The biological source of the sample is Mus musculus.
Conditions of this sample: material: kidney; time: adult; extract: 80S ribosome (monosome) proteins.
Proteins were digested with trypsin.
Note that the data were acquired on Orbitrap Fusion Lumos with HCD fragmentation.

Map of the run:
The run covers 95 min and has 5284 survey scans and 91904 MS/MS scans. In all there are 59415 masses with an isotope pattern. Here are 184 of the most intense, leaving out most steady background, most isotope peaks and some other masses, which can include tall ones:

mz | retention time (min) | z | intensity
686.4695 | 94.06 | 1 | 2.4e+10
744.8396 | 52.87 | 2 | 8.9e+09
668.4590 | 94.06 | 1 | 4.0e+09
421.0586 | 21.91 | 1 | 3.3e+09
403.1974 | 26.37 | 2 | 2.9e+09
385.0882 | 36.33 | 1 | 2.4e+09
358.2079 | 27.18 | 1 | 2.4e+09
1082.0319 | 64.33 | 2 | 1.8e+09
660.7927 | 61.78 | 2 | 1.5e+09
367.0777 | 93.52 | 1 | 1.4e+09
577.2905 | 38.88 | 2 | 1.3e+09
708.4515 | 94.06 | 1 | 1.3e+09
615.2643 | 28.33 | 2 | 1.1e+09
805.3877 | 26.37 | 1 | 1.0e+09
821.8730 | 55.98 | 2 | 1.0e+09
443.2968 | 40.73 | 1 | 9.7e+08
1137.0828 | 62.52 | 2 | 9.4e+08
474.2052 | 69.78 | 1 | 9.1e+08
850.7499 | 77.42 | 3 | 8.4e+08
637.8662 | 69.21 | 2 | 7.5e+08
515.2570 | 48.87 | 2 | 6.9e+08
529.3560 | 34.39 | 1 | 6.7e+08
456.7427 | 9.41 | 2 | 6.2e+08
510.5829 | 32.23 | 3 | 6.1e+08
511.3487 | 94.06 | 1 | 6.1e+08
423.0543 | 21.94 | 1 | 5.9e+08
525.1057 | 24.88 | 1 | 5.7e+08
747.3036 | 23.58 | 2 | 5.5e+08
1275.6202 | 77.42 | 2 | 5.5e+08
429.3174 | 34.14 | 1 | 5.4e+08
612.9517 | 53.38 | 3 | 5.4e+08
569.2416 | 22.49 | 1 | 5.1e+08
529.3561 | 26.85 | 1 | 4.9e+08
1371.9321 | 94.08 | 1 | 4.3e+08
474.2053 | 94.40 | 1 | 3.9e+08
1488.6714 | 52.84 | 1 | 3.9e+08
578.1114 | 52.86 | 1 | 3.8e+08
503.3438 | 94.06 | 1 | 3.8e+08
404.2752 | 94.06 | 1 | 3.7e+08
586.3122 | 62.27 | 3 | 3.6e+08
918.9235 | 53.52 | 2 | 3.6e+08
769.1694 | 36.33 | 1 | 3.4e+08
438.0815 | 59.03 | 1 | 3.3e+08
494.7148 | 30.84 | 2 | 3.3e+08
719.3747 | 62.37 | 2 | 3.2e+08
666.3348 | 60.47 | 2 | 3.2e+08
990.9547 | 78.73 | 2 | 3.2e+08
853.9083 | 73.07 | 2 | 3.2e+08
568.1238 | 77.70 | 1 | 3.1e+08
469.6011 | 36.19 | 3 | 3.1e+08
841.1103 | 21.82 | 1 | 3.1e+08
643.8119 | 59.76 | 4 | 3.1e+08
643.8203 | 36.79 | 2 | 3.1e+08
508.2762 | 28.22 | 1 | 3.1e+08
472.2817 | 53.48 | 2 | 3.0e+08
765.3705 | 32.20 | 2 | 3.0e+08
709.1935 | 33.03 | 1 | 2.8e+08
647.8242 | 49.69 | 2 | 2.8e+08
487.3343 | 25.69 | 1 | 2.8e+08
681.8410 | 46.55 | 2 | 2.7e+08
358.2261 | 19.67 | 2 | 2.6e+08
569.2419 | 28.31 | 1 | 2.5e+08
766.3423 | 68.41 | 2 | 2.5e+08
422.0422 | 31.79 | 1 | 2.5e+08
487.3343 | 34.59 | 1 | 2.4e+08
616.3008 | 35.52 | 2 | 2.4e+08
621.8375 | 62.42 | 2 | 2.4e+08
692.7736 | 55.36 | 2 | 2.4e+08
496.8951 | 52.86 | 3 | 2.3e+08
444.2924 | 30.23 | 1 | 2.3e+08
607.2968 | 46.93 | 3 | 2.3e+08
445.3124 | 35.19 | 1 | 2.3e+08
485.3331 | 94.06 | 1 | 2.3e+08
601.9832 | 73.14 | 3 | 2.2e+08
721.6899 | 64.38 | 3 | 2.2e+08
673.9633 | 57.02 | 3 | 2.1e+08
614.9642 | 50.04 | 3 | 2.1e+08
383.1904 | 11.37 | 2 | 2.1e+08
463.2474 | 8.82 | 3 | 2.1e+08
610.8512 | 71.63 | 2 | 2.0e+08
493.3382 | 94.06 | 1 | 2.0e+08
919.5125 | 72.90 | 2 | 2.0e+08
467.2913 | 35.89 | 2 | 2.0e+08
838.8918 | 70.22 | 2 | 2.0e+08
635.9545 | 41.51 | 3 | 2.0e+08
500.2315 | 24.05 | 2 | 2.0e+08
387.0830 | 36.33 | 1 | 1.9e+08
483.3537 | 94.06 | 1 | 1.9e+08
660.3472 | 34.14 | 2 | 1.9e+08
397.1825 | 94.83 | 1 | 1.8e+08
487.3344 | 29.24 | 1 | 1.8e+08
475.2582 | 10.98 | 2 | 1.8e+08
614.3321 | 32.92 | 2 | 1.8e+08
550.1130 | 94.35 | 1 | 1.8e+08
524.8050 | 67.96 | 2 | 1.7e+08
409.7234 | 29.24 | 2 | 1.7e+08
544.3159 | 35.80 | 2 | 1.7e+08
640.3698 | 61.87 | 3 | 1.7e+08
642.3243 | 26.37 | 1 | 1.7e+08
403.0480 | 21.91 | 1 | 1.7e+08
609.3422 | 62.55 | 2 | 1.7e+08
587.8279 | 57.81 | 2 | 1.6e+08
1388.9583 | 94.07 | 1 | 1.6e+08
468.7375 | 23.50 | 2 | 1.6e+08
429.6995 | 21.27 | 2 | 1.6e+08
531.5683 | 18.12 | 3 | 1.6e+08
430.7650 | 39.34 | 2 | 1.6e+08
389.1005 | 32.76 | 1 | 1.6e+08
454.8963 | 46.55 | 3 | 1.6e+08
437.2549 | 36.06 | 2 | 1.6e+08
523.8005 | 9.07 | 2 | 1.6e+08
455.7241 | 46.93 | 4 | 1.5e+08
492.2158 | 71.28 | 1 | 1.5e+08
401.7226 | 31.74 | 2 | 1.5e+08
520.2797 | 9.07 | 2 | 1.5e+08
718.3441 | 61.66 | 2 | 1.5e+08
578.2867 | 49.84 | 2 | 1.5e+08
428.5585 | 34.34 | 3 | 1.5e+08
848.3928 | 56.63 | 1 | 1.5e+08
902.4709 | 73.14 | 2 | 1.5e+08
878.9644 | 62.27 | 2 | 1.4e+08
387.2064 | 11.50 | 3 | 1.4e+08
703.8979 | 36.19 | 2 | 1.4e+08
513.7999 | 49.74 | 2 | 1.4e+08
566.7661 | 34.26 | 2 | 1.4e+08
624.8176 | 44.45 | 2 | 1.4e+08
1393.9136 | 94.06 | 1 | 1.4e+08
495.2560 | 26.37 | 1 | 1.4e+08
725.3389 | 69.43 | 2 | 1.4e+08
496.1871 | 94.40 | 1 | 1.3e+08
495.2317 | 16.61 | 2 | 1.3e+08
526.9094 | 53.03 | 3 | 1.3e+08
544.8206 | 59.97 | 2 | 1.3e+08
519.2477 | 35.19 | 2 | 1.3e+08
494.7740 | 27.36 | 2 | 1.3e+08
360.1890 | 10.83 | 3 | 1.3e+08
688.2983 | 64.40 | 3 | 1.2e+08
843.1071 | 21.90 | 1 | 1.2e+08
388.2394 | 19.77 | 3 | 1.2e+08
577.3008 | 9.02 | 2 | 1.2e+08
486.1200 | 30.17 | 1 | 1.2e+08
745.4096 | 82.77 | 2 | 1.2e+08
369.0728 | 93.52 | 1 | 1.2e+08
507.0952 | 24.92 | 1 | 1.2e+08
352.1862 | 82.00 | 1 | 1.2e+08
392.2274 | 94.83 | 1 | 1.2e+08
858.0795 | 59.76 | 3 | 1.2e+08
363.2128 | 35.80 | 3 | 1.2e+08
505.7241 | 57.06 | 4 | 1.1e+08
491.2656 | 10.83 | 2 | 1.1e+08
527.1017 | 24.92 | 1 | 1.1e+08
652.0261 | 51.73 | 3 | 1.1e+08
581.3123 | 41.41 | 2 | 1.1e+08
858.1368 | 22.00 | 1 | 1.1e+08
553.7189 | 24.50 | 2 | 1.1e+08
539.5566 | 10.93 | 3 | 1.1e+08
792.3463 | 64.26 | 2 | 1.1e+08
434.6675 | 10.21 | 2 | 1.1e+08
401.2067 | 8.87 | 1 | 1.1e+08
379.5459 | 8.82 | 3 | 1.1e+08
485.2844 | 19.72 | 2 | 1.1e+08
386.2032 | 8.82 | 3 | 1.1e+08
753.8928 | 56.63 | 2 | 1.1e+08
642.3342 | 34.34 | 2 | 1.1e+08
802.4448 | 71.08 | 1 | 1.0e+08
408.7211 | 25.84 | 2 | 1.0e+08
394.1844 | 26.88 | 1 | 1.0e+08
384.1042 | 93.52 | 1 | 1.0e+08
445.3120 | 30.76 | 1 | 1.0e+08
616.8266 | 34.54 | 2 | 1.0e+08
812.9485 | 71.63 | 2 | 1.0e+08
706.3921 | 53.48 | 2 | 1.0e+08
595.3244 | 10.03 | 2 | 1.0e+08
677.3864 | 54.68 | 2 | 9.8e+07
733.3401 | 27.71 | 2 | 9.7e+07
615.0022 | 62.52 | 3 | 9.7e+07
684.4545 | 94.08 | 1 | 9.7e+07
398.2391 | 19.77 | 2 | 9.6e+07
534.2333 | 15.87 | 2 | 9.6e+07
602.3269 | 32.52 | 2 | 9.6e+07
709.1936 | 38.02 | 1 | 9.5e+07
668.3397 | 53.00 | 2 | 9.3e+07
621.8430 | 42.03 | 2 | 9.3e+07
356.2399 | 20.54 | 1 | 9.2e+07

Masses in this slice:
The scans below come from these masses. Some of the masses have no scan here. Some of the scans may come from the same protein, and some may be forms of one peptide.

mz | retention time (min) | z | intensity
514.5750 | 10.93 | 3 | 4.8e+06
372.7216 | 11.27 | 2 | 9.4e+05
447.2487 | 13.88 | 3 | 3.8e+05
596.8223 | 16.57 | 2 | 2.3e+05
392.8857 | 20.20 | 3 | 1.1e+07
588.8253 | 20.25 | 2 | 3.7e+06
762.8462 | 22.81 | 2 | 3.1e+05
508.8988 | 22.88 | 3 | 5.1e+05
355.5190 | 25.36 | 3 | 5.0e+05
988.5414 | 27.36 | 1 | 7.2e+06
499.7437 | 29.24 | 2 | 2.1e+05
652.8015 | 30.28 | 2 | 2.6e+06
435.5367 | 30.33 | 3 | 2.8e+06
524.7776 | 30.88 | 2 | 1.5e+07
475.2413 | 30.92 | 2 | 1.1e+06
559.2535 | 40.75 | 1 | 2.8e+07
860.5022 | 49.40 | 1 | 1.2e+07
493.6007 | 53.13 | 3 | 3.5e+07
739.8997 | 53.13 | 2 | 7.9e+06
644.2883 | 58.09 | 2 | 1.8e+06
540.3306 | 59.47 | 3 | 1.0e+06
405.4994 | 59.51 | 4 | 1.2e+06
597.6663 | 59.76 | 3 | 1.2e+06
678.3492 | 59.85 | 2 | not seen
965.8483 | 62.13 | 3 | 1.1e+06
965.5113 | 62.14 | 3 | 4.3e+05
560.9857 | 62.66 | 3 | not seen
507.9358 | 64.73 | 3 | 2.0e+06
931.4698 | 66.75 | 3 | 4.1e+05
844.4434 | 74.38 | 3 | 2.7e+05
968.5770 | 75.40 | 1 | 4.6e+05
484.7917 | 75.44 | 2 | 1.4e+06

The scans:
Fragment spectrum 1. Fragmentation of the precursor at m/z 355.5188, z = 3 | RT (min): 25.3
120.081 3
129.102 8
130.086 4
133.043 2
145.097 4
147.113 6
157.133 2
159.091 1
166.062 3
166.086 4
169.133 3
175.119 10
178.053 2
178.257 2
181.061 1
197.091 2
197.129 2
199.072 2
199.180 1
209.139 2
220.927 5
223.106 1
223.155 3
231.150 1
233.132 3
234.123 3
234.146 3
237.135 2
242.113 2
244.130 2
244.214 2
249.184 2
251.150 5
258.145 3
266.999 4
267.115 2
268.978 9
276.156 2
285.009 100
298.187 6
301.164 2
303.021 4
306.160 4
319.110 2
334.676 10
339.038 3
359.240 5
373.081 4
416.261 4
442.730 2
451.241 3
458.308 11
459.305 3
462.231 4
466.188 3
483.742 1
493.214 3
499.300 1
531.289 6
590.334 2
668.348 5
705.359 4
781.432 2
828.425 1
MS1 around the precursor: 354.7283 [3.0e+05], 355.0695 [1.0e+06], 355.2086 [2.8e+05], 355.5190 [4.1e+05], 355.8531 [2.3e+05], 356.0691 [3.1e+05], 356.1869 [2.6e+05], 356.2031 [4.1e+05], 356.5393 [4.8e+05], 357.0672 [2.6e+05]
Peak identities:
y1 +K: 147.113
y2 +E: 276.156
y3 +W: 462.231
y4 +K: 590.334
y5 +D: 705.359
y1-H2O: 129.102
y1-NH3: 130.086
y2-H2O: 258.145
y3-NH3(2+): 223.106
immonium W: 159.091
Best hit: VM[Oxidation]LDKWEK
Match confidence: very likely
Other candidates: n/a
From: Cytochrome P450 4B1 (Cyp4b1, Q64462) (or a close relative)
Probable second peptide in the scan: TALIHDGLAR (3+, m/z 356.20): y1 175.119, y3 359.240, y4 416.261, y5 531.289, y6 668.348, y7 781.432

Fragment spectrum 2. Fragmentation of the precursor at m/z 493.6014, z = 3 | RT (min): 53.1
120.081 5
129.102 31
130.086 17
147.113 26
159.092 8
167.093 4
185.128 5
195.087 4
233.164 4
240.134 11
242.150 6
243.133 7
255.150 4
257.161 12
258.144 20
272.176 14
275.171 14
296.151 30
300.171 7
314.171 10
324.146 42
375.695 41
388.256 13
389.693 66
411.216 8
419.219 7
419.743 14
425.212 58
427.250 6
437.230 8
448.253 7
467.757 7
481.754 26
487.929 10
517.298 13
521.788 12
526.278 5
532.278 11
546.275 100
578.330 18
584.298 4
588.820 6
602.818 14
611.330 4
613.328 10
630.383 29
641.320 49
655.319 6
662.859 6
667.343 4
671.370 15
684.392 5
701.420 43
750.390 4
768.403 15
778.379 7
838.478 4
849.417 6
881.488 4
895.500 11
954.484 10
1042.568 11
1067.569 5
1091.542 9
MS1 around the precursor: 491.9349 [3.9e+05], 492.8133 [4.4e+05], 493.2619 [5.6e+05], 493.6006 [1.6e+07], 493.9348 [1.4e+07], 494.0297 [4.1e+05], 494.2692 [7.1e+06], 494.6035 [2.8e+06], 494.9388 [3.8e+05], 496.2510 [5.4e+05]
Peak identities:
y1 +K: 147.113
y2 +Q: 275.171
y3 +I: 388.256
y4 +E: 517.298
y5 +L: 630.383
y6 +A: 701.420
y7 +H: 838.478
y7(2+): 419.743
y8 +G: 895.500
y8(2+): 448.253
y9 +F: 1042.568
y9(2+): 521.788
y10(2+) +L: 578.330
y11(2+) +W: 671.370
b2 +HW: 324.146
b3 +L: 437.230
b4 +F: 584.298
b5 +G: 641.320
b6 +H: 778.379
b6(2+): 389.693
b7 +A: 849.417
b7(2+): 425.212
b8(2+) +L: 481.754
b9 +E: 1091.542
b9(2+): 546.275
b10(2+) +I: 602.818
y1-H2O: 129.102
y1-NH3: 130.086
y2-H2O: 257.161
y2-NH3: 258.144
y6-NH3: 684.392
y11-NH3(2+): 662.859
b3-H2O: 419.219
a2: 296.151
a5: 613.328
precursor-NH3(3+): 487.929
internal GH-CO: 167.093
internal AL: 185.128
internal GH: 195.087
internal IQ: 242.150
internal LE: 243.133
internal WL-CO: 272.176
internal WL: 300.171
internal ALE: 314.171
immonium F: 120.081
immonium W: 159.092
Best hit: HWLFGHALEIQK
Match confidence: near certain
Other candidates: n/a
From: Cytochrome P450 4B1 (Cyp4b1, Q64462)

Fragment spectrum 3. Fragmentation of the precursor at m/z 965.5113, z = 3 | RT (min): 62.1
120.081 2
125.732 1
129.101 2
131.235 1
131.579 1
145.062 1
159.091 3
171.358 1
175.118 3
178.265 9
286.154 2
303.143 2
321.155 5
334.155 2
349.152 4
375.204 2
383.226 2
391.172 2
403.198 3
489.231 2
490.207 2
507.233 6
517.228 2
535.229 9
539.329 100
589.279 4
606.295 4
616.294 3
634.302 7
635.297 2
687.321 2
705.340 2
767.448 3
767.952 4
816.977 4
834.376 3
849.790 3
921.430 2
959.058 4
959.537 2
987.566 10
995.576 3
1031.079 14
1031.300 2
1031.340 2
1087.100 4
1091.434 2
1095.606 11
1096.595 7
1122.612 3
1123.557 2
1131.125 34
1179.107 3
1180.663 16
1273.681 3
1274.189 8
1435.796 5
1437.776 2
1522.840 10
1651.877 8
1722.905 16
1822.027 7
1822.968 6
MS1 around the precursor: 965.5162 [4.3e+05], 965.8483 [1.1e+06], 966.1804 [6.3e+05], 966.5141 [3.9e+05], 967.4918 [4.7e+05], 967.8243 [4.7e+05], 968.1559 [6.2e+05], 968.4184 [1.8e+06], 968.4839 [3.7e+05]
Peak identities:
y1 +R: 175.118
y5: 539.329
y15(2+): 767.448
y16(2+) +V: 816.977
y19(2+) +GQV: 959.058
y20(2+) +G: 987.566
y21(2+) +S: 1031.079
y22(2+) +E: 1095.606
y23(2+) +A: 1131.125
y24(2+) +V: 1180.663
y25(2+) +W: 1273.681
b2 +GS: 145.062
b4 +GF: 349.152
b5 +W: 535.229
b6 +V: 634.302
b7 +A: 705.340
b8 +E: 834.376
y22-NH3(2+): 1087.100
y23-NH3(2+): 1122.612
b5-H2O: 517.228
b6-H2O: 616.294
b7-H2O: 687.321
a4: 321.155
a5: 507.233
internal WV: 286.154
internal FW: 334.155
immonium F: 120.081
immonium W: 159.091
y15(2+) isotope: 767.952
y25(2+) isotope: 1274.189
Best hit: GSGFWVAESGGQVVGTVAARPVKDPPLGR
Match confidence: very likely
Other candidates: n/a
From: N-acetyltransferase 8 (Nat8, Q9JIY7)

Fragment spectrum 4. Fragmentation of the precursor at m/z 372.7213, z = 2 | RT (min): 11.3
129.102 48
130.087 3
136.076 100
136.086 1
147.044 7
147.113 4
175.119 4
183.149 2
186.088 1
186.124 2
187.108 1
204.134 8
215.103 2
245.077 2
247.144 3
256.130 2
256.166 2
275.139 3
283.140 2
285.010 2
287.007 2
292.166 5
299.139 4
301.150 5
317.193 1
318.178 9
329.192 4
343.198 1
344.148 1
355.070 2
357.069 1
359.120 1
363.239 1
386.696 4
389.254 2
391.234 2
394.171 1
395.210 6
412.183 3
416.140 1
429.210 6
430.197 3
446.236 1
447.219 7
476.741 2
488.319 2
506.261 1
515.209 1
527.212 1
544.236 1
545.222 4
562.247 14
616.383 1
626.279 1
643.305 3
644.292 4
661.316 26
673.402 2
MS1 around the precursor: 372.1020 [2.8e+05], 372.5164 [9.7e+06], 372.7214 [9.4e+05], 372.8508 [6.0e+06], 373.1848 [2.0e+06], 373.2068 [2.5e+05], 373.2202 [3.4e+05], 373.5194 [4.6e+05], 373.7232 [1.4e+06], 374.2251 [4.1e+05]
Peak identities:
y1 +R: 175.119
y3 +LT: 389.254
y4 +V: 488.319
y6 +GA: 616.383
y7 +G: 673.402
b3 +AGG: 186.088
Best hit: AGGAVLTR
Match confidence: very likely
Other candidates: n/a
From: All-trans-retinol 13,14-reductase (Retsat, Q64FW2)

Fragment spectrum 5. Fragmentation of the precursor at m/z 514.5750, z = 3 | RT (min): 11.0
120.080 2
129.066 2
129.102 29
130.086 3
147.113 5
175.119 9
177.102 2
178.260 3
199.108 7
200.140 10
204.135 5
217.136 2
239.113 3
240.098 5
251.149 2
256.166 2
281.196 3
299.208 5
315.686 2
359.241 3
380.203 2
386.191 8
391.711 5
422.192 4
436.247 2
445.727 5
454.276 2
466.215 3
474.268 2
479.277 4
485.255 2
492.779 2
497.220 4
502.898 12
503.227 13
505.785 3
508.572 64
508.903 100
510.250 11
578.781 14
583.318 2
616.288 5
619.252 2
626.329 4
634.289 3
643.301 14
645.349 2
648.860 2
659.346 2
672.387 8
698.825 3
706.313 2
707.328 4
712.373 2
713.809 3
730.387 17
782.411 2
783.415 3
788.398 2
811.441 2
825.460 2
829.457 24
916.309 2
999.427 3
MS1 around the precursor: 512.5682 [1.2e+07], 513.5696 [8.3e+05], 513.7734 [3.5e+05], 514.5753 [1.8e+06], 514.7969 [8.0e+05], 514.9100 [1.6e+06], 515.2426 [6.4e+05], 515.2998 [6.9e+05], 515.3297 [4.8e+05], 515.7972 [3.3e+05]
Peak identities:
y1 +R: 175.119
y3 +AI: 359.241
y4 +D: 474.268
y5(2+) +R: 315.686
y6(2+) +E: 380.203
y7(2+) +M: 445.727
y8(2+) +E: 510.250
y9(2+) +H: 578.781
y9(3+): 386.191
y10(2+) +E: 643.301
y11(2+) +Q: 707.328
y10-H2O(2+): 634.289
y11-NH3(2+): 698.825
b2-H2O: 239.113
b2-NH3: 240.098
b10-NH3(2+): 619.252
precursor-H2O(3+): 508.572
precursor-NH3(3+): 508.903
Best hit: QQEHEMERDAIR
Match confidence: near certain
Other candidates: n/a
From: Large ribosomal subunit protein mL40 (Mrpl40, Q9Z2Q5)

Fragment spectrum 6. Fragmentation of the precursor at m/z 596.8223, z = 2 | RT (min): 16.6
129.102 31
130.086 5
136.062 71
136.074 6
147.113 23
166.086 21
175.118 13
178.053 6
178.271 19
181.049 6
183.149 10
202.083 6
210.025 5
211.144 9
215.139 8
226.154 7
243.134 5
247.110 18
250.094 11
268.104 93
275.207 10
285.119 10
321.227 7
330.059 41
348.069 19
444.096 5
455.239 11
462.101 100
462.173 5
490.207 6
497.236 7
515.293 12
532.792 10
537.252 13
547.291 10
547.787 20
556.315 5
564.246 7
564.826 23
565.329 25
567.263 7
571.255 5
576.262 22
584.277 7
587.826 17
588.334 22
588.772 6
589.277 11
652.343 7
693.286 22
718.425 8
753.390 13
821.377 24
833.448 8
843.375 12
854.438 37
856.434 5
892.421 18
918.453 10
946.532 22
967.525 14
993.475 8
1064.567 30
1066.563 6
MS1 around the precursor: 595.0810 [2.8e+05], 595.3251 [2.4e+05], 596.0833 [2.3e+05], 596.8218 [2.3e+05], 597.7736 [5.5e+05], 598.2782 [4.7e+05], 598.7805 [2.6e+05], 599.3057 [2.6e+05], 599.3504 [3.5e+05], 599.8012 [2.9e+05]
Against scan 1, this peptide measures about 128.10 Da heavier. Shared peaks include that scan's y1. Moved by the same mass: scan 1's y4 to 718.425 (y5 here), y5 to 833.448 (y6 here).
Peak identities:
y1 +K: 147.113
y2 +K: 275.207
y5 +KWE: 718.425
y6 +D: 833.448
y7 +L: 946.532
y8(2+) +M[Oxidation]: 547.291
b2 +VM[Oxidation]: 247.110
y1-H2O: 129.102
y1-NH3: 130.086
y8-CH4SO(2+): 515.293
b7-CH4SO: 854.438
precursor-CH4SO(2+): 564.826
precursor-H2O(2+): 587.826
precursor-CH4SO(2+) isotope: 565.329
Best hit: VM[Oxidation]LDKWEKK
Match confidence: very likely
Other candidates: n/a
From: Cytochrome P450 4B1 (Cyp4b1, Q64462)

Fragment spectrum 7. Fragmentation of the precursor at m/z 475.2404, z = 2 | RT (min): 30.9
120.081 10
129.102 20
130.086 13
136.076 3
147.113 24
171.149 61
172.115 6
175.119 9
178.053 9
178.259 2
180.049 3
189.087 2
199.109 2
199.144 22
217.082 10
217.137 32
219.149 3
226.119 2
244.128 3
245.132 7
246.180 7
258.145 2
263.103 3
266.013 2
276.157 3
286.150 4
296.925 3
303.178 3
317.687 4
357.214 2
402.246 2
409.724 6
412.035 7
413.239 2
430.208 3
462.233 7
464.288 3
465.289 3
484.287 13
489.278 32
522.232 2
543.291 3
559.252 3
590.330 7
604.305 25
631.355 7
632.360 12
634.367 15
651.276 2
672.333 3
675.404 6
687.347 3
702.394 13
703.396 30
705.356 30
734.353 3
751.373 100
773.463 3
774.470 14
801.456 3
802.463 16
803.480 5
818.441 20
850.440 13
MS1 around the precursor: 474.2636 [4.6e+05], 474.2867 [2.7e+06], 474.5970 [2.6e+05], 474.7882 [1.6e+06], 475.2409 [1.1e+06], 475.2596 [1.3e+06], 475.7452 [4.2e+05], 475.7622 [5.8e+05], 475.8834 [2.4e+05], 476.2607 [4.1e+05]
Against scan 1, this peptide measures about 115.07 Da lighter. Shared peaks include scan 1's y1, y2, y3, y4 and y5.
Peak identities:
y1 +K: 147.113
y2 +E: 276.157
y3 +W: 462.233
y4 +K: 590.330
y5 +D: 705.356
y6 +L: 818.441
y6(2+): 409.724
b2 +ML: 245.132
y1-H2O: 129.102
y1-NH3: 130.086
y2-H2O: 258.145
y5-H2O: 687.347
a2: 217.137
internal LDK: 357.214
internal DKW: 430.208
internal LDKW: 543.291
internal DKWE: 559.252
Best hit: MLDKWEK
Match confidence: very likely
Other candidates: n/a
From: Cytochrome P450 4B1 (Cyp4b1, Q64462) (or a close relative)

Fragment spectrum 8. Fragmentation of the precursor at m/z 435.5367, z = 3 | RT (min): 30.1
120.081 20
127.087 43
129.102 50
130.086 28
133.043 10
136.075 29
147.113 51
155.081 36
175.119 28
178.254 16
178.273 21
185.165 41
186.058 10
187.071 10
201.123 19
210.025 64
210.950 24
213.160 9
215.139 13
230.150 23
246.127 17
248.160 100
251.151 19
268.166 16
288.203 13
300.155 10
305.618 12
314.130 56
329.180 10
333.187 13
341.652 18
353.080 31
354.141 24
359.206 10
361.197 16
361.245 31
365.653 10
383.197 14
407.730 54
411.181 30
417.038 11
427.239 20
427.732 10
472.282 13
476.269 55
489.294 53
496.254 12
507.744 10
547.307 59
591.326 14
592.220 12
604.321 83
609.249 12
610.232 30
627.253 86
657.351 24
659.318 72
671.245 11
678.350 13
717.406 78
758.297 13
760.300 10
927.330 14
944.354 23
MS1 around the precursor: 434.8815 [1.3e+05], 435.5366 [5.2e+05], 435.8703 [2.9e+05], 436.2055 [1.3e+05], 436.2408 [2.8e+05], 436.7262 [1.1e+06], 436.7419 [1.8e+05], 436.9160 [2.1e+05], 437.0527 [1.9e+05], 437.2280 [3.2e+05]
Peak identities:
y1 +K: 147.113
y2 +T: 248.160
y3 +I: 361.245
y4 +D: 476.269
y5 +A: 547.307
y6 +M: 678.350
b3 +C[Carbamidomethyl]LH: 411.181
b5 +TD: 627.253
b5(2+): 314.130
b6 +M: 758.297
b8 +AD: 944.354
y1-H2O: 129.102
y1-NH3: 130.086
y2-H2O: 230.150
b5-H2O: 609.249
a1: 133.043
a2: 246.127
internal ADI: 300.155
internal HTD: 354.141
Best hit: C[Carbamidomethyl]LHTDMADITK
Match confidence: near certain
Other candidates: n/a
From: N-acetyltransferase 8 (Nat8, Q9JIY7)
Probable second peptide in the scan: GPLDKWR (2+, m/z 436.24): b2 155.081, y1 175.119, b3 268.166, y2 361.197, y3 489.294, y4 604.321, y5 717.406

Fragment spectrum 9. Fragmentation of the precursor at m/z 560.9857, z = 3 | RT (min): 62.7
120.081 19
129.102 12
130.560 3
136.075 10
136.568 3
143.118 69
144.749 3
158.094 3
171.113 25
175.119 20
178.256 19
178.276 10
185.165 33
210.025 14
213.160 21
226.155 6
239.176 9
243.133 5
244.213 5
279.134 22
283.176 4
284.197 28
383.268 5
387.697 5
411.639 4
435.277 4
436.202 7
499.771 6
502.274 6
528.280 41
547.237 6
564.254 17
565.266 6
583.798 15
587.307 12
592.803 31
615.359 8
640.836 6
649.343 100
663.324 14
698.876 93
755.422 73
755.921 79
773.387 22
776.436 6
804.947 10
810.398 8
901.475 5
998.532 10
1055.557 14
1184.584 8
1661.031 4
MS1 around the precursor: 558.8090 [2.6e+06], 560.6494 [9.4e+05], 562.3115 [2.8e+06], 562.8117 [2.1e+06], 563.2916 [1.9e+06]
Peak identities:
y1 +R: 175.119
y4 +FQH: 587.307
y5 +W: 773.387
y6 +K: 901.475
y7 +P: 998.532
y7(2+): 499.771
y8 +G: 1055.557
y8(2+): 528.280
y9 +E: 1184.584
y9(2+): 592.803
y10(2+) +L: 649.343
y11(2+) +V: 698.876
y12(2+) +L: 755.422
b2 +GL: 171.113
b3 +L: 284.197
b4 +V: 383.268
y1-NH3: 158.094
y9-H2O(2+): 583.798
y10-NH3(2+): 640.836
a2: 143.118
internal LV-CO: 185.165
internal LV: 213.160
internal PK: 226.155
internal LE: 243.133
internal GPK: 283.176
immonium F: 120.081
y12(2+) isotope: 755.921
Best hit: GLLVLEGPKWFQHR via the M+1 peak
Match confidence: near certain
Other candidates: n/a
From: Cytochrome P450 4B1 (Cyp4b1, Q64462)

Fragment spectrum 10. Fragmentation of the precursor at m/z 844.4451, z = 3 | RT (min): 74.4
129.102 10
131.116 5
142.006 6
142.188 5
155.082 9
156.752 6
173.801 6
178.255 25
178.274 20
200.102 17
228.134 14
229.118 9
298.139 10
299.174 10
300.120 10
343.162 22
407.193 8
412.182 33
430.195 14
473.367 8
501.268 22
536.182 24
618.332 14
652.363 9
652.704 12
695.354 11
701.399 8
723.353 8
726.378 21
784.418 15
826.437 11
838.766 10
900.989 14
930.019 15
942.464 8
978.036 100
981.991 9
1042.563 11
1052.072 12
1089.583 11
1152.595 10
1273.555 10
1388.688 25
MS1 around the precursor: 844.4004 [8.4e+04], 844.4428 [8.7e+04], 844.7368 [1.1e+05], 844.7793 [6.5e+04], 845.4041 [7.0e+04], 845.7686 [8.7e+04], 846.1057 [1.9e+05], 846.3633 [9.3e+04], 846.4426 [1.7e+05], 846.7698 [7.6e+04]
Peak identities:
y9: 1042.563
y15(2+): 900.989
y17(2+) +PG: 978.036
y20(2+) +DSF: 1152.595
b2 +[Carbamyl]-AL: 228.134
b3 +D: 343.162
b4 +S: 430.195
y1-H2O: 129.102
b4-H2O: 412.182
b17-H2O(2+): 942.464
precursor-NH3(3+): 838.766
Best hit: [Carbamyl]-ALDSFPGPPKHWLFGHALEIQK
Match confidence: long shot
Other candidates: n/a
From: Cytochrome P450 4B1 (Cyp4b1, Q64462), if the peptide is right

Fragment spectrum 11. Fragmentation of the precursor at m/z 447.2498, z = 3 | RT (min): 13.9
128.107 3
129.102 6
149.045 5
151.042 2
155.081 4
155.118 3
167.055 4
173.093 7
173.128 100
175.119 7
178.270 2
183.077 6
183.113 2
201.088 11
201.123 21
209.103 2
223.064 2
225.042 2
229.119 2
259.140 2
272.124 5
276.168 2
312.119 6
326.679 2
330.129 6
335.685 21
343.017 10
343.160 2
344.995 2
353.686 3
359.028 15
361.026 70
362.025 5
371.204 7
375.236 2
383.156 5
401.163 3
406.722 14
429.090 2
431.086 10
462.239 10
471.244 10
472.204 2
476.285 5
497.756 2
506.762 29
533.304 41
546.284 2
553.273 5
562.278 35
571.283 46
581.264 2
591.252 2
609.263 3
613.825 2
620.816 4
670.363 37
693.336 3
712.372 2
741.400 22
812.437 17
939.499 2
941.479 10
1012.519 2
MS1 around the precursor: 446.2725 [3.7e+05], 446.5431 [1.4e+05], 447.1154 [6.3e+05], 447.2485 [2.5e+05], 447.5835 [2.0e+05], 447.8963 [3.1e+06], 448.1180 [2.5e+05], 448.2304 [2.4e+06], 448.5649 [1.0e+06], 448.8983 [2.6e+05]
Peak identities:
y6: 712.372
y8 +NL: 939.499
y11(2+) +SSL: 613.825
b2 +LS: 201.123
y1-H2O: 129.102
b2-H2O: 183.113
a2: 173.128
Best hit: LSSLNLDNHAKK
Match confidence: toss-up
Other candidates: n/a
From: Small ribosomal subunit protein mS35 (Mrps35, Q8BJZ4), if the peptide is right

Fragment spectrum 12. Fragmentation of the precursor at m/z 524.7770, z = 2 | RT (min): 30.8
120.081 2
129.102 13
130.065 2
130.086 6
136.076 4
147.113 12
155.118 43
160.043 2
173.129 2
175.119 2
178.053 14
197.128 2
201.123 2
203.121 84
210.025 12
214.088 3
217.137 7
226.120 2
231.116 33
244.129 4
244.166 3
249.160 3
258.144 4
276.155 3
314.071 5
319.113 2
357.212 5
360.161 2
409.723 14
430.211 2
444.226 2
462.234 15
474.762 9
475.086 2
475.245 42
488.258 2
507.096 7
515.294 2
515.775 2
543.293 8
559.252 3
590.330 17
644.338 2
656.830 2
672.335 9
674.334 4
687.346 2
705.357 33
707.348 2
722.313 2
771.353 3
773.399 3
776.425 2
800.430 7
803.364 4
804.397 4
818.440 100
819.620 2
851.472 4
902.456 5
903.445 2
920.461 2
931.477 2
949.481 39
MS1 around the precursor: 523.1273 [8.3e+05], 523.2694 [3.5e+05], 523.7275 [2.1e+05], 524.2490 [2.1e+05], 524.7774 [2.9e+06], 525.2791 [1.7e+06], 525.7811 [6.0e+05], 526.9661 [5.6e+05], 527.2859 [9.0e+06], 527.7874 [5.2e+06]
Compared with scan 1, this peptide measures about 16.00 Da lighter. Recurring here: scan 1's y1, y2, y3, y4 and y5.
Peak identities:
y1 +K: 147.113
y2 +E: 276.155
y3 +W: 462.234
y4 +K: 590.330
y5 +D: 705.357
y6 +L: 818.440
y6(2+): 409.723
y7 +M: 949.481
y7(2+): 475.245
b2 +VM: 231.116
b6: 773.399
y1-H2O: 129.102
y1-NH3: 130.086
y2-H2O: 258.144
y3-H2O: 444.226
y5-H2O: 687.346
y6-H2O: 800.430
y7-H2O: 931.477
a2: 203.121
precursor-H2O(2+): 515.775
internal DK: 244.129
internal LDK: 357.212
internal MLD: 360.161
internal DKW: 430.211
internal LDKW: 543.293
internal DKWE: 559.252
Best hit: VMLDKWEK
Match confidence: near certain
Other candidates: n/a
From: Cytochrome P450 4B1 (Cyp4b1, Q64462) (or a close relative)

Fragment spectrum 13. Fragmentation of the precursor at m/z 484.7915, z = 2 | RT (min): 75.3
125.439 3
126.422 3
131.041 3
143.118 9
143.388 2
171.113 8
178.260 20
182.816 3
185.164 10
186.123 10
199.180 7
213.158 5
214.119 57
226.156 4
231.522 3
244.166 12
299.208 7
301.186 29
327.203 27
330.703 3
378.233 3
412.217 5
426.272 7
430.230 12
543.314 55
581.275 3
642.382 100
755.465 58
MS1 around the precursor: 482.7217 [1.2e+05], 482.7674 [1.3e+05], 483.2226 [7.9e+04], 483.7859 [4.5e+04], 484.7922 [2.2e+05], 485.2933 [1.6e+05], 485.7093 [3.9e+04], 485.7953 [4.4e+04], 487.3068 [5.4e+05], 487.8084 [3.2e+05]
Peak identities:
y2 +PK: 244.166
y3 +G: 301.186
y4 +E: 430.230
y5 +L: 543.314
y6 +V: 642.382
y7 +L: 755.465
y7(2+): 378.233
b2 +[Carbamyl]-GL: 214.119
b3 +L: 327.203
b4 +V: 426.272
y2-H2O: 226.156
y4-H2O: 412.217
a2: 186.123
a3: 299.208
internal LV-CO: 185.164
internal LV: 213.158
Best hit: [Carbamyl]-GLLVLEGPK
Match confidence: very likely
Other candidates: n/a
From: Cytochrome P450 4B1 (Cyp4b1, Q64462)

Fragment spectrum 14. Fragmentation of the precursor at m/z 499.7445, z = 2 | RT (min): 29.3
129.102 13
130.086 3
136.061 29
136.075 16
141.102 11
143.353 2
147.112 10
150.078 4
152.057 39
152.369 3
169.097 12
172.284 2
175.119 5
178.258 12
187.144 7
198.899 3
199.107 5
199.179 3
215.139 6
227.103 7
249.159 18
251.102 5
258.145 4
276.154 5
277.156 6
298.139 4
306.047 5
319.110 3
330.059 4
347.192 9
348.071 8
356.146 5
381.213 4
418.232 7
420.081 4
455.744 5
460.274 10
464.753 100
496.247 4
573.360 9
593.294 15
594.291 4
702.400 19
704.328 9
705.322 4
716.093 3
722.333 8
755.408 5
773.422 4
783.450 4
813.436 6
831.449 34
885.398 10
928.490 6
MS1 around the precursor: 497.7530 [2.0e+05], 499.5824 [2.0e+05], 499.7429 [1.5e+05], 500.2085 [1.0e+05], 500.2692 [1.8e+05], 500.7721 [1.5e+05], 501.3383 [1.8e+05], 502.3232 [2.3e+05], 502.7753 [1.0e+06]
Peak identities:
y1 +K: 147.112
y3 +YA: 381.213
y4 +D: 496.247
y5 +P: 593.294
y6 +E: 722.333
y7 +Y: 885.398
b2 +IY: 277.156
y1-H2O: 129.102
y1-NH3: 130.086
y6-H2O: 704.328
y6-NH3: 705.322
a2: 249.159
immonium Y: 136.075
Best hit: IYEPDYAK
Match confidence: near certain
Other candidates: n/a
From: Cytochrome P450 4B1 (Cyp4b1, Q64462)

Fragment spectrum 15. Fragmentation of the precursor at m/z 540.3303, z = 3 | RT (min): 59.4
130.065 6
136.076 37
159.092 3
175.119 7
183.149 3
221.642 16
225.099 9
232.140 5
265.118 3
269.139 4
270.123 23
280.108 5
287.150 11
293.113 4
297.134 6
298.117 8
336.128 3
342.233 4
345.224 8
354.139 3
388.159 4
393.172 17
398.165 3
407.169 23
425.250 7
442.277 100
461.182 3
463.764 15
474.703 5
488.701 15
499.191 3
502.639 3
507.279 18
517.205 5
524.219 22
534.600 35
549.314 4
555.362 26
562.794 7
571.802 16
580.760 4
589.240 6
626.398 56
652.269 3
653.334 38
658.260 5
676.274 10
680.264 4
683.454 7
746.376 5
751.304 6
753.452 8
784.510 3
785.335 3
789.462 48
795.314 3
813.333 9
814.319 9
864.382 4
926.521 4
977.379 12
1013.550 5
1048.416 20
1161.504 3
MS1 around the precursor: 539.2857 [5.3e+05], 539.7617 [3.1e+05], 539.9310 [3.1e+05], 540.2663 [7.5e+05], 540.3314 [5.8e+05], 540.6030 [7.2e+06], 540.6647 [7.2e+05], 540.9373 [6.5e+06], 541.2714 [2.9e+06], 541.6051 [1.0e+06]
Peak identities:
y1 +R: 175.119
y6: 683.454
y6(2+): 342.233
y7 +T: 784.510
y13(2+): 753.452
y13(3+): 502.639
a2: 183.149
Best hit: IPNFLHLTPVAIKR
Match confidence: very likely
Other candidates: n/a
From: Small ribosomal subunit protein mS35 (Mrps35, Q8BJZ4)
Probable second peptide in the scan: QWYESHYALPLGR (3+, m/z 540.60): y2 232.140, y3 345.224, y4 442.277, y5 555.362, y6 626.398, y7 789.462, y8 926.521, y9 1013.550

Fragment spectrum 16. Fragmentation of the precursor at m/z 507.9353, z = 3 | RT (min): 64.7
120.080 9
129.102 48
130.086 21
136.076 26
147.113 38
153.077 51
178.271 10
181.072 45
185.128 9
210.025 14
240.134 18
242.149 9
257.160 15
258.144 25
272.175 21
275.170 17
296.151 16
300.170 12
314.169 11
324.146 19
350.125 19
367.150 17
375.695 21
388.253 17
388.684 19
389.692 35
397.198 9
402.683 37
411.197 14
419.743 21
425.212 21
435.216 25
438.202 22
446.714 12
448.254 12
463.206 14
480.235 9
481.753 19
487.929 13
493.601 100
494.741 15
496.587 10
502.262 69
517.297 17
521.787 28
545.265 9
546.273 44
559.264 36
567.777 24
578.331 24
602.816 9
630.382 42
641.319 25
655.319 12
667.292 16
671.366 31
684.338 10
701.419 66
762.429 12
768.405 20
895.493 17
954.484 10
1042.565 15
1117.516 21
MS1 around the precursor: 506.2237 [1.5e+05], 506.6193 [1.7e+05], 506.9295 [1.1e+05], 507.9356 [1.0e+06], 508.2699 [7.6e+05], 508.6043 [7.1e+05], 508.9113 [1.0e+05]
Against scan 2, the neutral mass is about 43.00 Da heavier. The peaks in common include that scan's y6, y7(2+), y8, y8(2+), y9, y9(2+), y10(2+) and y11(2+). Shifted by that mass, divided by the ion's charge: that scan's b2 to 367.150, b3 to 480.235, b6(2+) to 411.197, b7(2+) to 446.714, b9(2+) to 567.777.
Peak identities:
y1 +K: 147.113
y2 +Q: 275.170
y3 +I: 388.253
y4 +E: 517.297
y5 +L: 630.382
y6 +A: 701.419
y7(2+) +H: 419.743
y8 +G: 895.493
y8(2+): 448.254
y9 +F: 1042.565
y9(2+): 521.787
y10(2+) +L: 578.331
y11(2+) +W: 671.366
b1 +[Carbamyl]-H: 181.072
b2 +W: 367.150
b3 +L: 480.235
b6(2+) +FGH: 411.197
b7(2+) +A: 446.714
b9(2+) +LE: 567.777
y1-H2O: 129.102
y1-NH3: 130.086
y2-H2O: 257.160
y2-NH3: 258.144
a1: 153.077
precursor-NH3(3+): 502.262
internal AL: 185.128
internal IQ: 242.149
internal WL-CO: 272.175
internal WL: 300.170
internal ALE: 314.169
immonium F: 120.080
Best hit: [Carbamyl]-HWLFGHALEIQK
Match confidence: very likely
Other candidates: n/a
From: Cytochrome P450 4B1 (Cyp4b1, Q64462)

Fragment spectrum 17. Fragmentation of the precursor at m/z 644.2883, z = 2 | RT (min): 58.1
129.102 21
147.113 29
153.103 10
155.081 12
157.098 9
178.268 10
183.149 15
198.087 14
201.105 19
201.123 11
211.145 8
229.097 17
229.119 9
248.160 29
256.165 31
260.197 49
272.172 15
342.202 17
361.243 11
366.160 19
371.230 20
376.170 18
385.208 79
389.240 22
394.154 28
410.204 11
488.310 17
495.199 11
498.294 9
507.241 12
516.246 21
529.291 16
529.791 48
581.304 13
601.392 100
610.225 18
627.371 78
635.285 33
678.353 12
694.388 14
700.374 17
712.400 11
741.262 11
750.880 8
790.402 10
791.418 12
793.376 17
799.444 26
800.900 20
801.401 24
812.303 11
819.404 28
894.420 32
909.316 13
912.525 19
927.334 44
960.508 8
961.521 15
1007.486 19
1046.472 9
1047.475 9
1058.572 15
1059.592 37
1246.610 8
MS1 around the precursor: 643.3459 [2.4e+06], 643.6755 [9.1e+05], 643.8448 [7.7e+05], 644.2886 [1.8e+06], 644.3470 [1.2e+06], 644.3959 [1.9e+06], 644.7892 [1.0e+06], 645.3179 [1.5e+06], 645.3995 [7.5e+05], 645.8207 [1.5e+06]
Compared with scan 8, this peptide measures about 17.03 Da lighter. Shared peaks include that scan's y1, y2, y3 and y6. Moved by the same mass: that scan's b3 to 394.154, b5 to 610.225, b6 to 741.262, b8 to 927.334.
Peak identities:
y1 +K: 147.113
y2 +T: 248.160
y3 +I: 361.243
y6 +MAD: 678.353
y7 +D: 793.376
y8 +T: 894.420
y9(2+) +H: 516.246
b3 +C[Pyro-carbamidomethyl]LH: 394.154
b4 +T: 495.199
b5 +D: 610.225
b6 +M: 741.262
b7 +A: 812.303
b8 +D: 927.334
y1-H2O: 129.102
y5-H2O: 529.291
y9-H2O(2+): 507.241
b8-H2O: 909.316
a2: 229.097
a3: 366.160
precursor-H2O(2+): 635.285
Best hit: C[Pyro-carbamidomethyl]LHTDMADITK
Match confidence: likely
Other candidates: n/a
From: N-acetyltransferase 8 (Nat8, Q9JIY7), if the peptide is right

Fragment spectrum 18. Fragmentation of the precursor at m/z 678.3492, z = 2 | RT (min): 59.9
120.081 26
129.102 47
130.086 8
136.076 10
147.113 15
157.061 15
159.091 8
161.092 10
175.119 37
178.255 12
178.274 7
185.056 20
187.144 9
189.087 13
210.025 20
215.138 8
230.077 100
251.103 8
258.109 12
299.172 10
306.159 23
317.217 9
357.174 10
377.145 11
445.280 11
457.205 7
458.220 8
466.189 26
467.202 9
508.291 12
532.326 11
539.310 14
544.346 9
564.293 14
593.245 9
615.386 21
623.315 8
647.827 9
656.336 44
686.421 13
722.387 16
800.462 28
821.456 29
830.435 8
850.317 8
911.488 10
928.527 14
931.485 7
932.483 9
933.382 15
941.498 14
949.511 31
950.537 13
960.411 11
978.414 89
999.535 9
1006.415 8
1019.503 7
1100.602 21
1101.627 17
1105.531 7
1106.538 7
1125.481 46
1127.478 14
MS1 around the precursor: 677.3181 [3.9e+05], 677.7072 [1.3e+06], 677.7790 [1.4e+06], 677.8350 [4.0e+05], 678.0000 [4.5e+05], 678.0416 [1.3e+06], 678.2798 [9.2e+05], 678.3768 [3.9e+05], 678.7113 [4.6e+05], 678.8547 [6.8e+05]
Peak identities:
y1 +R: 175.119
y4 +VFS: 508.291
y5 +D: 623.315
y6 +V: 722.387
y7 +V: 821.456
y8 +Q: 949.511
y9(2+) +K: 539.310
y8-NH3: 932.483
a2: 251.103
immonium F: 120.081
immonium Y: 136.076
Best hit: DYKQVVDVFSR
Match confidence: near certain
Other candidates: n/a
From: N-acetyltransferase 8 (Nat8, Q9JIY7)

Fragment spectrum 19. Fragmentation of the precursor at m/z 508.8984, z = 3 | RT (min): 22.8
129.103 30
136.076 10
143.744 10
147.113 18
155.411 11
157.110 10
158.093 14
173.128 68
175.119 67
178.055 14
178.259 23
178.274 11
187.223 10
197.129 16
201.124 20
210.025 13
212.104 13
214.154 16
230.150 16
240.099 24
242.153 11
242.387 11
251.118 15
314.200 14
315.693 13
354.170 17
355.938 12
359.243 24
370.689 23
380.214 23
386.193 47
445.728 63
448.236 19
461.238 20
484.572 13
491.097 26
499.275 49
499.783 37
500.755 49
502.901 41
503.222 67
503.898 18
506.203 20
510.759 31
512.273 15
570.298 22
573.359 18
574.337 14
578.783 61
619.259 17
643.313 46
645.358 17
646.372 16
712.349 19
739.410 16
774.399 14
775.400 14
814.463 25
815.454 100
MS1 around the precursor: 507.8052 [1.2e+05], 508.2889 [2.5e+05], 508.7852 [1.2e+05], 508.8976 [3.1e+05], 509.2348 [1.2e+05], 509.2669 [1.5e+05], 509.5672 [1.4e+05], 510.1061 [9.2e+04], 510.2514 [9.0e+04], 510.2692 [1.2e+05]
Against scan 5, the neutral mass is about 17.03 Da lighter. Recurring here: that scan's y1, y3, y5(2+), y7(2+), y9(2+), y9(3+) and y10(2+).
Peak identities:
y1 +R: 175.119
y3 +AI: 359.243
y5(2+) +RD: 315.693
y6(2+) +E: 380.214
y7(2+) +M: 445.728
y9(2+) +HE: 578.783
y9(3+): 386.193
y10(2+) +E: 643.313
b2 +[Gln->pyro-Glu]-QQ: 240.099
b4 +EH: 506.203
b10(2+): 619.259
y1-H2O: 157.110
y1-NH3: 158.093
a2: 212.104
precursor-H2O(3+): 502.901
precursor-NH3(3+): 503.222
Best hit: [Gln->pyro-Glu]-QQEHEMERDAIR
Match confidence: near certain
Other candidates: n/a
From: Large ribosomal subunit protein mL40 (Mrpl40, Q9Z2Q5)

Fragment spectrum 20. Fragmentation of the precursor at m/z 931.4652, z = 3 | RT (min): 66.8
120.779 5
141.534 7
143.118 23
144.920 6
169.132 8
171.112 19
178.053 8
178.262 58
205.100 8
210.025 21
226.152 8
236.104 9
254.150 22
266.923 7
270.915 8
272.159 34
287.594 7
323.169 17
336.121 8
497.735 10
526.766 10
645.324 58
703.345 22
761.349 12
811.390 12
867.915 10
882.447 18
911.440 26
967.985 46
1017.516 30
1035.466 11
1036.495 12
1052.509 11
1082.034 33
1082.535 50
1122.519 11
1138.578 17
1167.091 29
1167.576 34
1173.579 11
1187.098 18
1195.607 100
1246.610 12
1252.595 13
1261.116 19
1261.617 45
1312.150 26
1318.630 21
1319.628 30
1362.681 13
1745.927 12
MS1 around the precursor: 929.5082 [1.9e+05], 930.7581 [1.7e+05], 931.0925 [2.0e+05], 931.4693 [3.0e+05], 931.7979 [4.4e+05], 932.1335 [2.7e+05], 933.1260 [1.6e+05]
Peak identities:
y5: 645.324
y5(2+): 323.169
y8(2+) +PHN[Deamidated]: 497.735
y12(2+): 703.345
y14(2+) +TD: 811.390
y15(2+) +I: 867.915
y16(2+) +S: 911.440
y17(2+) +I: 967.985
y18(2+) +V: 1017.516
y19(2+) +E: 1082.034
y20(2+) +L: 1138.578
y21(2+) +G: 1167.091
y22(2+) +G: 1195.607
b2 +GL: 171.112
b3 +T: 272.159
b24(2+): 1261.116
y10-NH3: 1173.579
y22-NH3(2+): 1187.098
b3-H2O: 254.150
b24-NH3(2+): 1252.595
a2: 143.118
y19(2+) isotope: 1082.535
b24(2+) isotope: 1261.617
Best hit: GLTMGGLEVISITDNTPVPHN[Deamidated]GC[Carbamidomethyl]RPR
Match confidence: near certain
Other candidates: n/a
From: Small ribosomal subunit protein uS11m (Mrps11, Q9DCA2)

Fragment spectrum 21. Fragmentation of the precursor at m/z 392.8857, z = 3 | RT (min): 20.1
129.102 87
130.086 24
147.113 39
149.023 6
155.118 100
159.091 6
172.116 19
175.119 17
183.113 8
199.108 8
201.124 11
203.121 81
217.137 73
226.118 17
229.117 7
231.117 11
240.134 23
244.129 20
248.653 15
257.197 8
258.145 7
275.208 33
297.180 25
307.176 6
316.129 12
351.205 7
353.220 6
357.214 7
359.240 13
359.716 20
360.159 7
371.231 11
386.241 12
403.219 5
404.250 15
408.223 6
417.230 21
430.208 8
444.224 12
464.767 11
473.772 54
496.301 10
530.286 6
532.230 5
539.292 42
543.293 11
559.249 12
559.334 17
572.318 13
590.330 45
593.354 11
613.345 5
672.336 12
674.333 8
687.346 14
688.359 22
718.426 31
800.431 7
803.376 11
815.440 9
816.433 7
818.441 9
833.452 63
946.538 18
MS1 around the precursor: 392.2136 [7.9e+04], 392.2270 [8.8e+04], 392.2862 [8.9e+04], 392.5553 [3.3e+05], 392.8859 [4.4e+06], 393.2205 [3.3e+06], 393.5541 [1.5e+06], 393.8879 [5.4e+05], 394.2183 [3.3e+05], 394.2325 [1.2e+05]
Compared with scan 6, the neutral mass is about 15.99 Da lighter. Recurring here: that scan's y1, y2, y5, y6 and y7. Shifted by that mass, divided by the ion's charge: that scan's b2 to 231.117, y8(2+) to 539.292.
Peak identities:
y1 +K: 147.113
y2 +K: 275.208
y3 +E: 404.250
y4 +W: 590.330
y5 +K: 718.426
y5(2+): 359.716
y6 +D: 833.452
y6(2+): 417.230
y7 +L: 946.538
y7(2+): 473.772
y8(2+) +M: 539.292
b2 +VM: 231.117
y1-H2O: 129.102
y1-NH3: 130.086
y2-H2O: 257.197
y3-H2O: 386.241
y4-H2O: 572.318
y5-NH3(2+): 351.205
y6-H2O: 815.440
y6-NH3: 816.433
y6-H2O(2+): 408.223
y7-H2O(2+): 464.767
y8-H2O(2+): 530.286
a2: 203.121
internal LD-CO: 201.124
internal LD: 229.117
internal EK-H2O: 240.134
internal DK: 244.129
internal EK: 258.145
internal WE: 316.129
internal LDK: 357.214
internal MLD: 360.159
internal DKW: 430.208
internal KWE: 444.224
internal LDKW: 543.293
internal DKWE: 559.249
immonium W: 159.091
Best hit: VMLDKWEKK
Match confidence: near certain
Other candidates: n/a
From: Cytochrome P450 4B1 (Cyp4b1, Q64462)

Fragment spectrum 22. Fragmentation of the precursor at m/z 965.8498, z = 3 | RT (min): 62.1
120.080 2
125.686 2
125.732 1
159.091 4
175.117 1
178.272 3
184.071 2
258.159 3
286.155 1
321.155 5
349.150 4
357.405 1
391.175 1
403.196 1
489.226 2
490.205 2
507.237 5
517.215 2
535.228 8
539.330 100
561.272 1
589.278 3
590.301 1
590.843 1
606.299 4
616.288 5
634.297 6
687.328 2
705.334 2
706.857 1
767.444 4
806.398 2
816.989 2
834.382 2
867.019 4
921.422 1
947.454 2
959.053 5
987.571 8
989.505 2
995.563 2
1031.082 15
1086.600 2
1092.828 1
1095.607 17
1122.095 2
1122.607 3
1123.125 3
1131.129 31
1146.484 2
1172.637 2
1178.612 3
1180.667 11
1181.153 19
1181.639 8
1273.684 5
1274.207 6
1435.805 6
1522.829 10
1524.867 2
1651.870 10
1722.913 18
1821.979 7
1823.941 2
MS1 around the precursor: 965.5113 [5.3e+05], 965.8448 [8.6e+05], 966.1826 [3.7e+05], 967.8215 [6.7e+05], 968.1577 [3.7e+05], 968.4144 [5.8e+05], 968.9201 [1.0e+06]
Peak identities:
y1 +R: 175.117
y5: 539.330
y15(2+): 767.444
y16(2+) +V: 816.989
y19(2+) +GQV: 959.053
y20(2+) +G: 987.571
y21(2+) +S: 1031.082
y22(2+) +E: 1095.607
y23(2+) +A: 1131.129
y24(2+) +V: 1180.667
y25(2+) +W: 1273.684
b4: 349.150
b5 +W: 535.228
b6 +V: 634.297
b7 +A: 705.334
b8 +E: 834.382
b9 +S: 921.422
b24(2+): 1178.612
y22-H2O(2+): 1086.600
y23-H2O(2+): 1122.095
y23-NH3(2+): 1122.607
b3-H2O: 184.071
b5-H2O: 517.215
b6-H2O: 616.288
b7-H2O: 687.328
b12-NH3: 1146.484
a4: 321.155
a5: 507.237
a6: 606.299
internal WV-CO: 258.159
internal WV: 286.155
internal GFW: 391.175
immonium F: 120.080
immonium W: 159.091
Best hit: GSGFWVAESGGQVVGTVAARPVKDPPLGR via the M+1 peak
Match confidence: very likely
Other candidates: n/a
From: N-acetyltransferase 8 (Nat8, Q9JIY7)

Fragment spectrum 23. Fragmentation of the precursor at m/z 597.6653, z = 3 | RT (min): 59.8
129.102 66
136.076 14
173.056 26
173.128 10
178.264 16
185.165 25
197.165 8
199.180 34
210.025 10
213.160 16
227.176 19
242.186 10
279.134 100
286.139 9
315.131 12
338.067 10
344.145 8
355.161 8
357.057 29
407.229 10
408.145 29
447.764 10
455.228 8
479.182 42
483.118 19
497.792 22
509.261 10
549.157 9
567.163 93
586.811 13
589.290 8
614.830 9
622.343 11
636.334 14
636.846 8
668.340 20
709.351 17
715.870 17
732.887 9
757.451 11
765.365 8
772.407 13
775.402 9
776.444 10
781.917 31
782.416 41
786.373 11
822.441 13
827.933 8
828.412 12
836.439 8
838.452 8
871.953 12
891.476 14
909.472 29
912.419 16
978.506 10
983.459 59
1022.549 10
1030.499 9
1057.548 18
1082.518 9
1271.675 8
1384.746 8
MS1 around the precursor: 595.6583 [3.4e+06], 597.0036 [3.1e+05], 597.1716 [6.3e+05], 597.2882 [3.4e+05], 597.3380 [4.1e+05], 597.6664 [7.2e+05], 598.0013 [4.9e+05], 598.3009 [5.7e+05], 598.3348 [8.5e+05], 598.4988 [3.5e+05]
Peak identities:
y2 +PY: 279.134
y3 +K: 407.229
y11(2+): 668.340
y13(2+) +LT: 775.402
b2 +KL: 242.186
b7: 757.451
b8(2+) +H: 447.764
b10(2+) +YD: 586.811
b11 +V: 1271.675
b11(2+): 636.334
b12 +L: 1384.746
y8-NH3(2+): 509.261
immonium Y: 136.076
Best hit: KLLTPGFHYDVLKPY
Match confidence: near certain
Other candidates: n/a
From: Cytochrome P450 4B1 (Cyp4b1, Q64462)

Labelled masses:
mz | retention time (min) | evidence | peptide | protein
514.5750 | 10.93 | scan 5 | QQEHEMERDAIR | Mrpl40
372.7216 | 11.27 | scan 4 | AGGAVLTR | Retsat
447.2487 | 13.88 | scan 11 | LSSLNLDNHAKK (only a guess) | Mrps35, if the peptide is right
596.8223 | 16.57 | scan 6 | VM[Oxidation]LDKWEKK | Cyp4b1
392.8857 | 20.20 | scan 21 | VMLDKWEKK | Cyp4b1
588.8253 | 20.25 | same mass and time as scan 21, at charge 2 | VMLDKWEKK | Cyp4b1
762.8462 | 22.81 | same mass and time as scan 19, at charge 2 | [Gln->pyro-Glu]-QQEHEMERDAIR | Mrpl40
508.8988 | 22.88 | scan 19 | [Gln->pyro-Glu]-QQEHEMERDAIR | Mrpl40
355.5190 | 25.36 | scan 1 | VM[Oxidation]LDKWEK | Cyp4b1 (or a close relative)
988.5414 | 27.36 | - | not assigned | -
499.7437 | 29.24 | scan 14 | IYEPDYAK | Cyp4b1
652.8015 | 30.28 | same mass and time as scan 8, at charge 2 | C[Carbamidomethyl]LHTDMADITK | Nat8
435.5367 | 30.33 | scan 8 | C[Carbamidomethyl]LHTDMADITK | Nat8
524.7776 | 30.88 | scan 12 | VMLDKWEK | Cyp4b1 (or a close relative)
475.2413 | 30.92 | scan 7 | MLDKWEK | Cyp4b1 (or a close relative)
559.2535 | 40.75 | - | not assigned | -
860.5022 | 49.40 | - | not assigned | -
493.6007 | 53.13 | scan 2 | HWLFGHALEIQK | Cyp4b1
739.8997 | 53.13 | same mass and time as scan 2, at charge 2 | HWLFGHALEIQK | Cyp4b1
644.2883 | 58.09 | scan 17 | C[Pyro-carbamidomethyl]LHTDMADITK (uncertain) | Nat8, if the peptide is right
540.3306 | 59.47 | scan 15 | IPNFLHLTPVAIKR | Mrps35
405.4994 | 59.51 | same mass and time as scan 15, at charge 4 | IPNFLHLTPVAIKR | Mrps35
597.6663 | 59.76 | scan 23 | KLLTPGFHYDVLKPY | Cyp4b1
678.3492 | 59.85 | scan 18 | DYKQVVDVFSR | Nat8
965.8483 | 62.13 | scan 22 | GSGFWVAESGGQVVGTVAARPVKDPPLGR via the M+1 peak | Nat8
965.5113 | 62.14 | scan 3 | GSGFWVAESGGQVVGTVAARPVKDPPLGR | Nat8
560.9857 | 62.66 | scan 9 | GLLVLEGPKWFQHR via the M+1 peak | Cyp4b1
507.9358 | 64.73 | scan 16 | [Carbamyl]-HWLFGHALEIQK | Cyp4b1
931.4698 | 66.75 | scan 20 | GLTMGGLEVISITDNTPVPHN[Deamidated]GC[Carbamidomethyl]RPR | Mrps11
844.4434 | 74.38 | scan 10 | [Carbamyl]-ALDSFPGPPKHWLFGHALEIQK (only a guess) | Cyp4b1, if the peptide is right
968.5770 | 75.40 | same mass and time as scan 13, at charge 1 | [Carbamyl]-GLLVLEGPK | Cyp4b1
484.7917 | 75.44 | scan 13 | [Carbamyl]-GLLVLEGPK | Cyp4b1

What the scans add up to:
- Scans 1, 2, 6, 7, 9, 12, 13, 14, 16, 21 and 23: 8 peptides of Cytochrome P450 4B1 (Cyp4b1, Q64462). These scans cover residues 52-63, 94-101, 125-153 and 163-171 of its 511 residues. 2 of the peptides could also come from a close relative. Scan 10 may belong here too.
- Scans 3, 8, 18 and 22: 3 peptides of N-acetyltransferase 8 (Nat8, Q9JIY7). These scans cover residues 13-23, 89-99 and 106-134 of its 227 residues. Scan 17 may belong here too.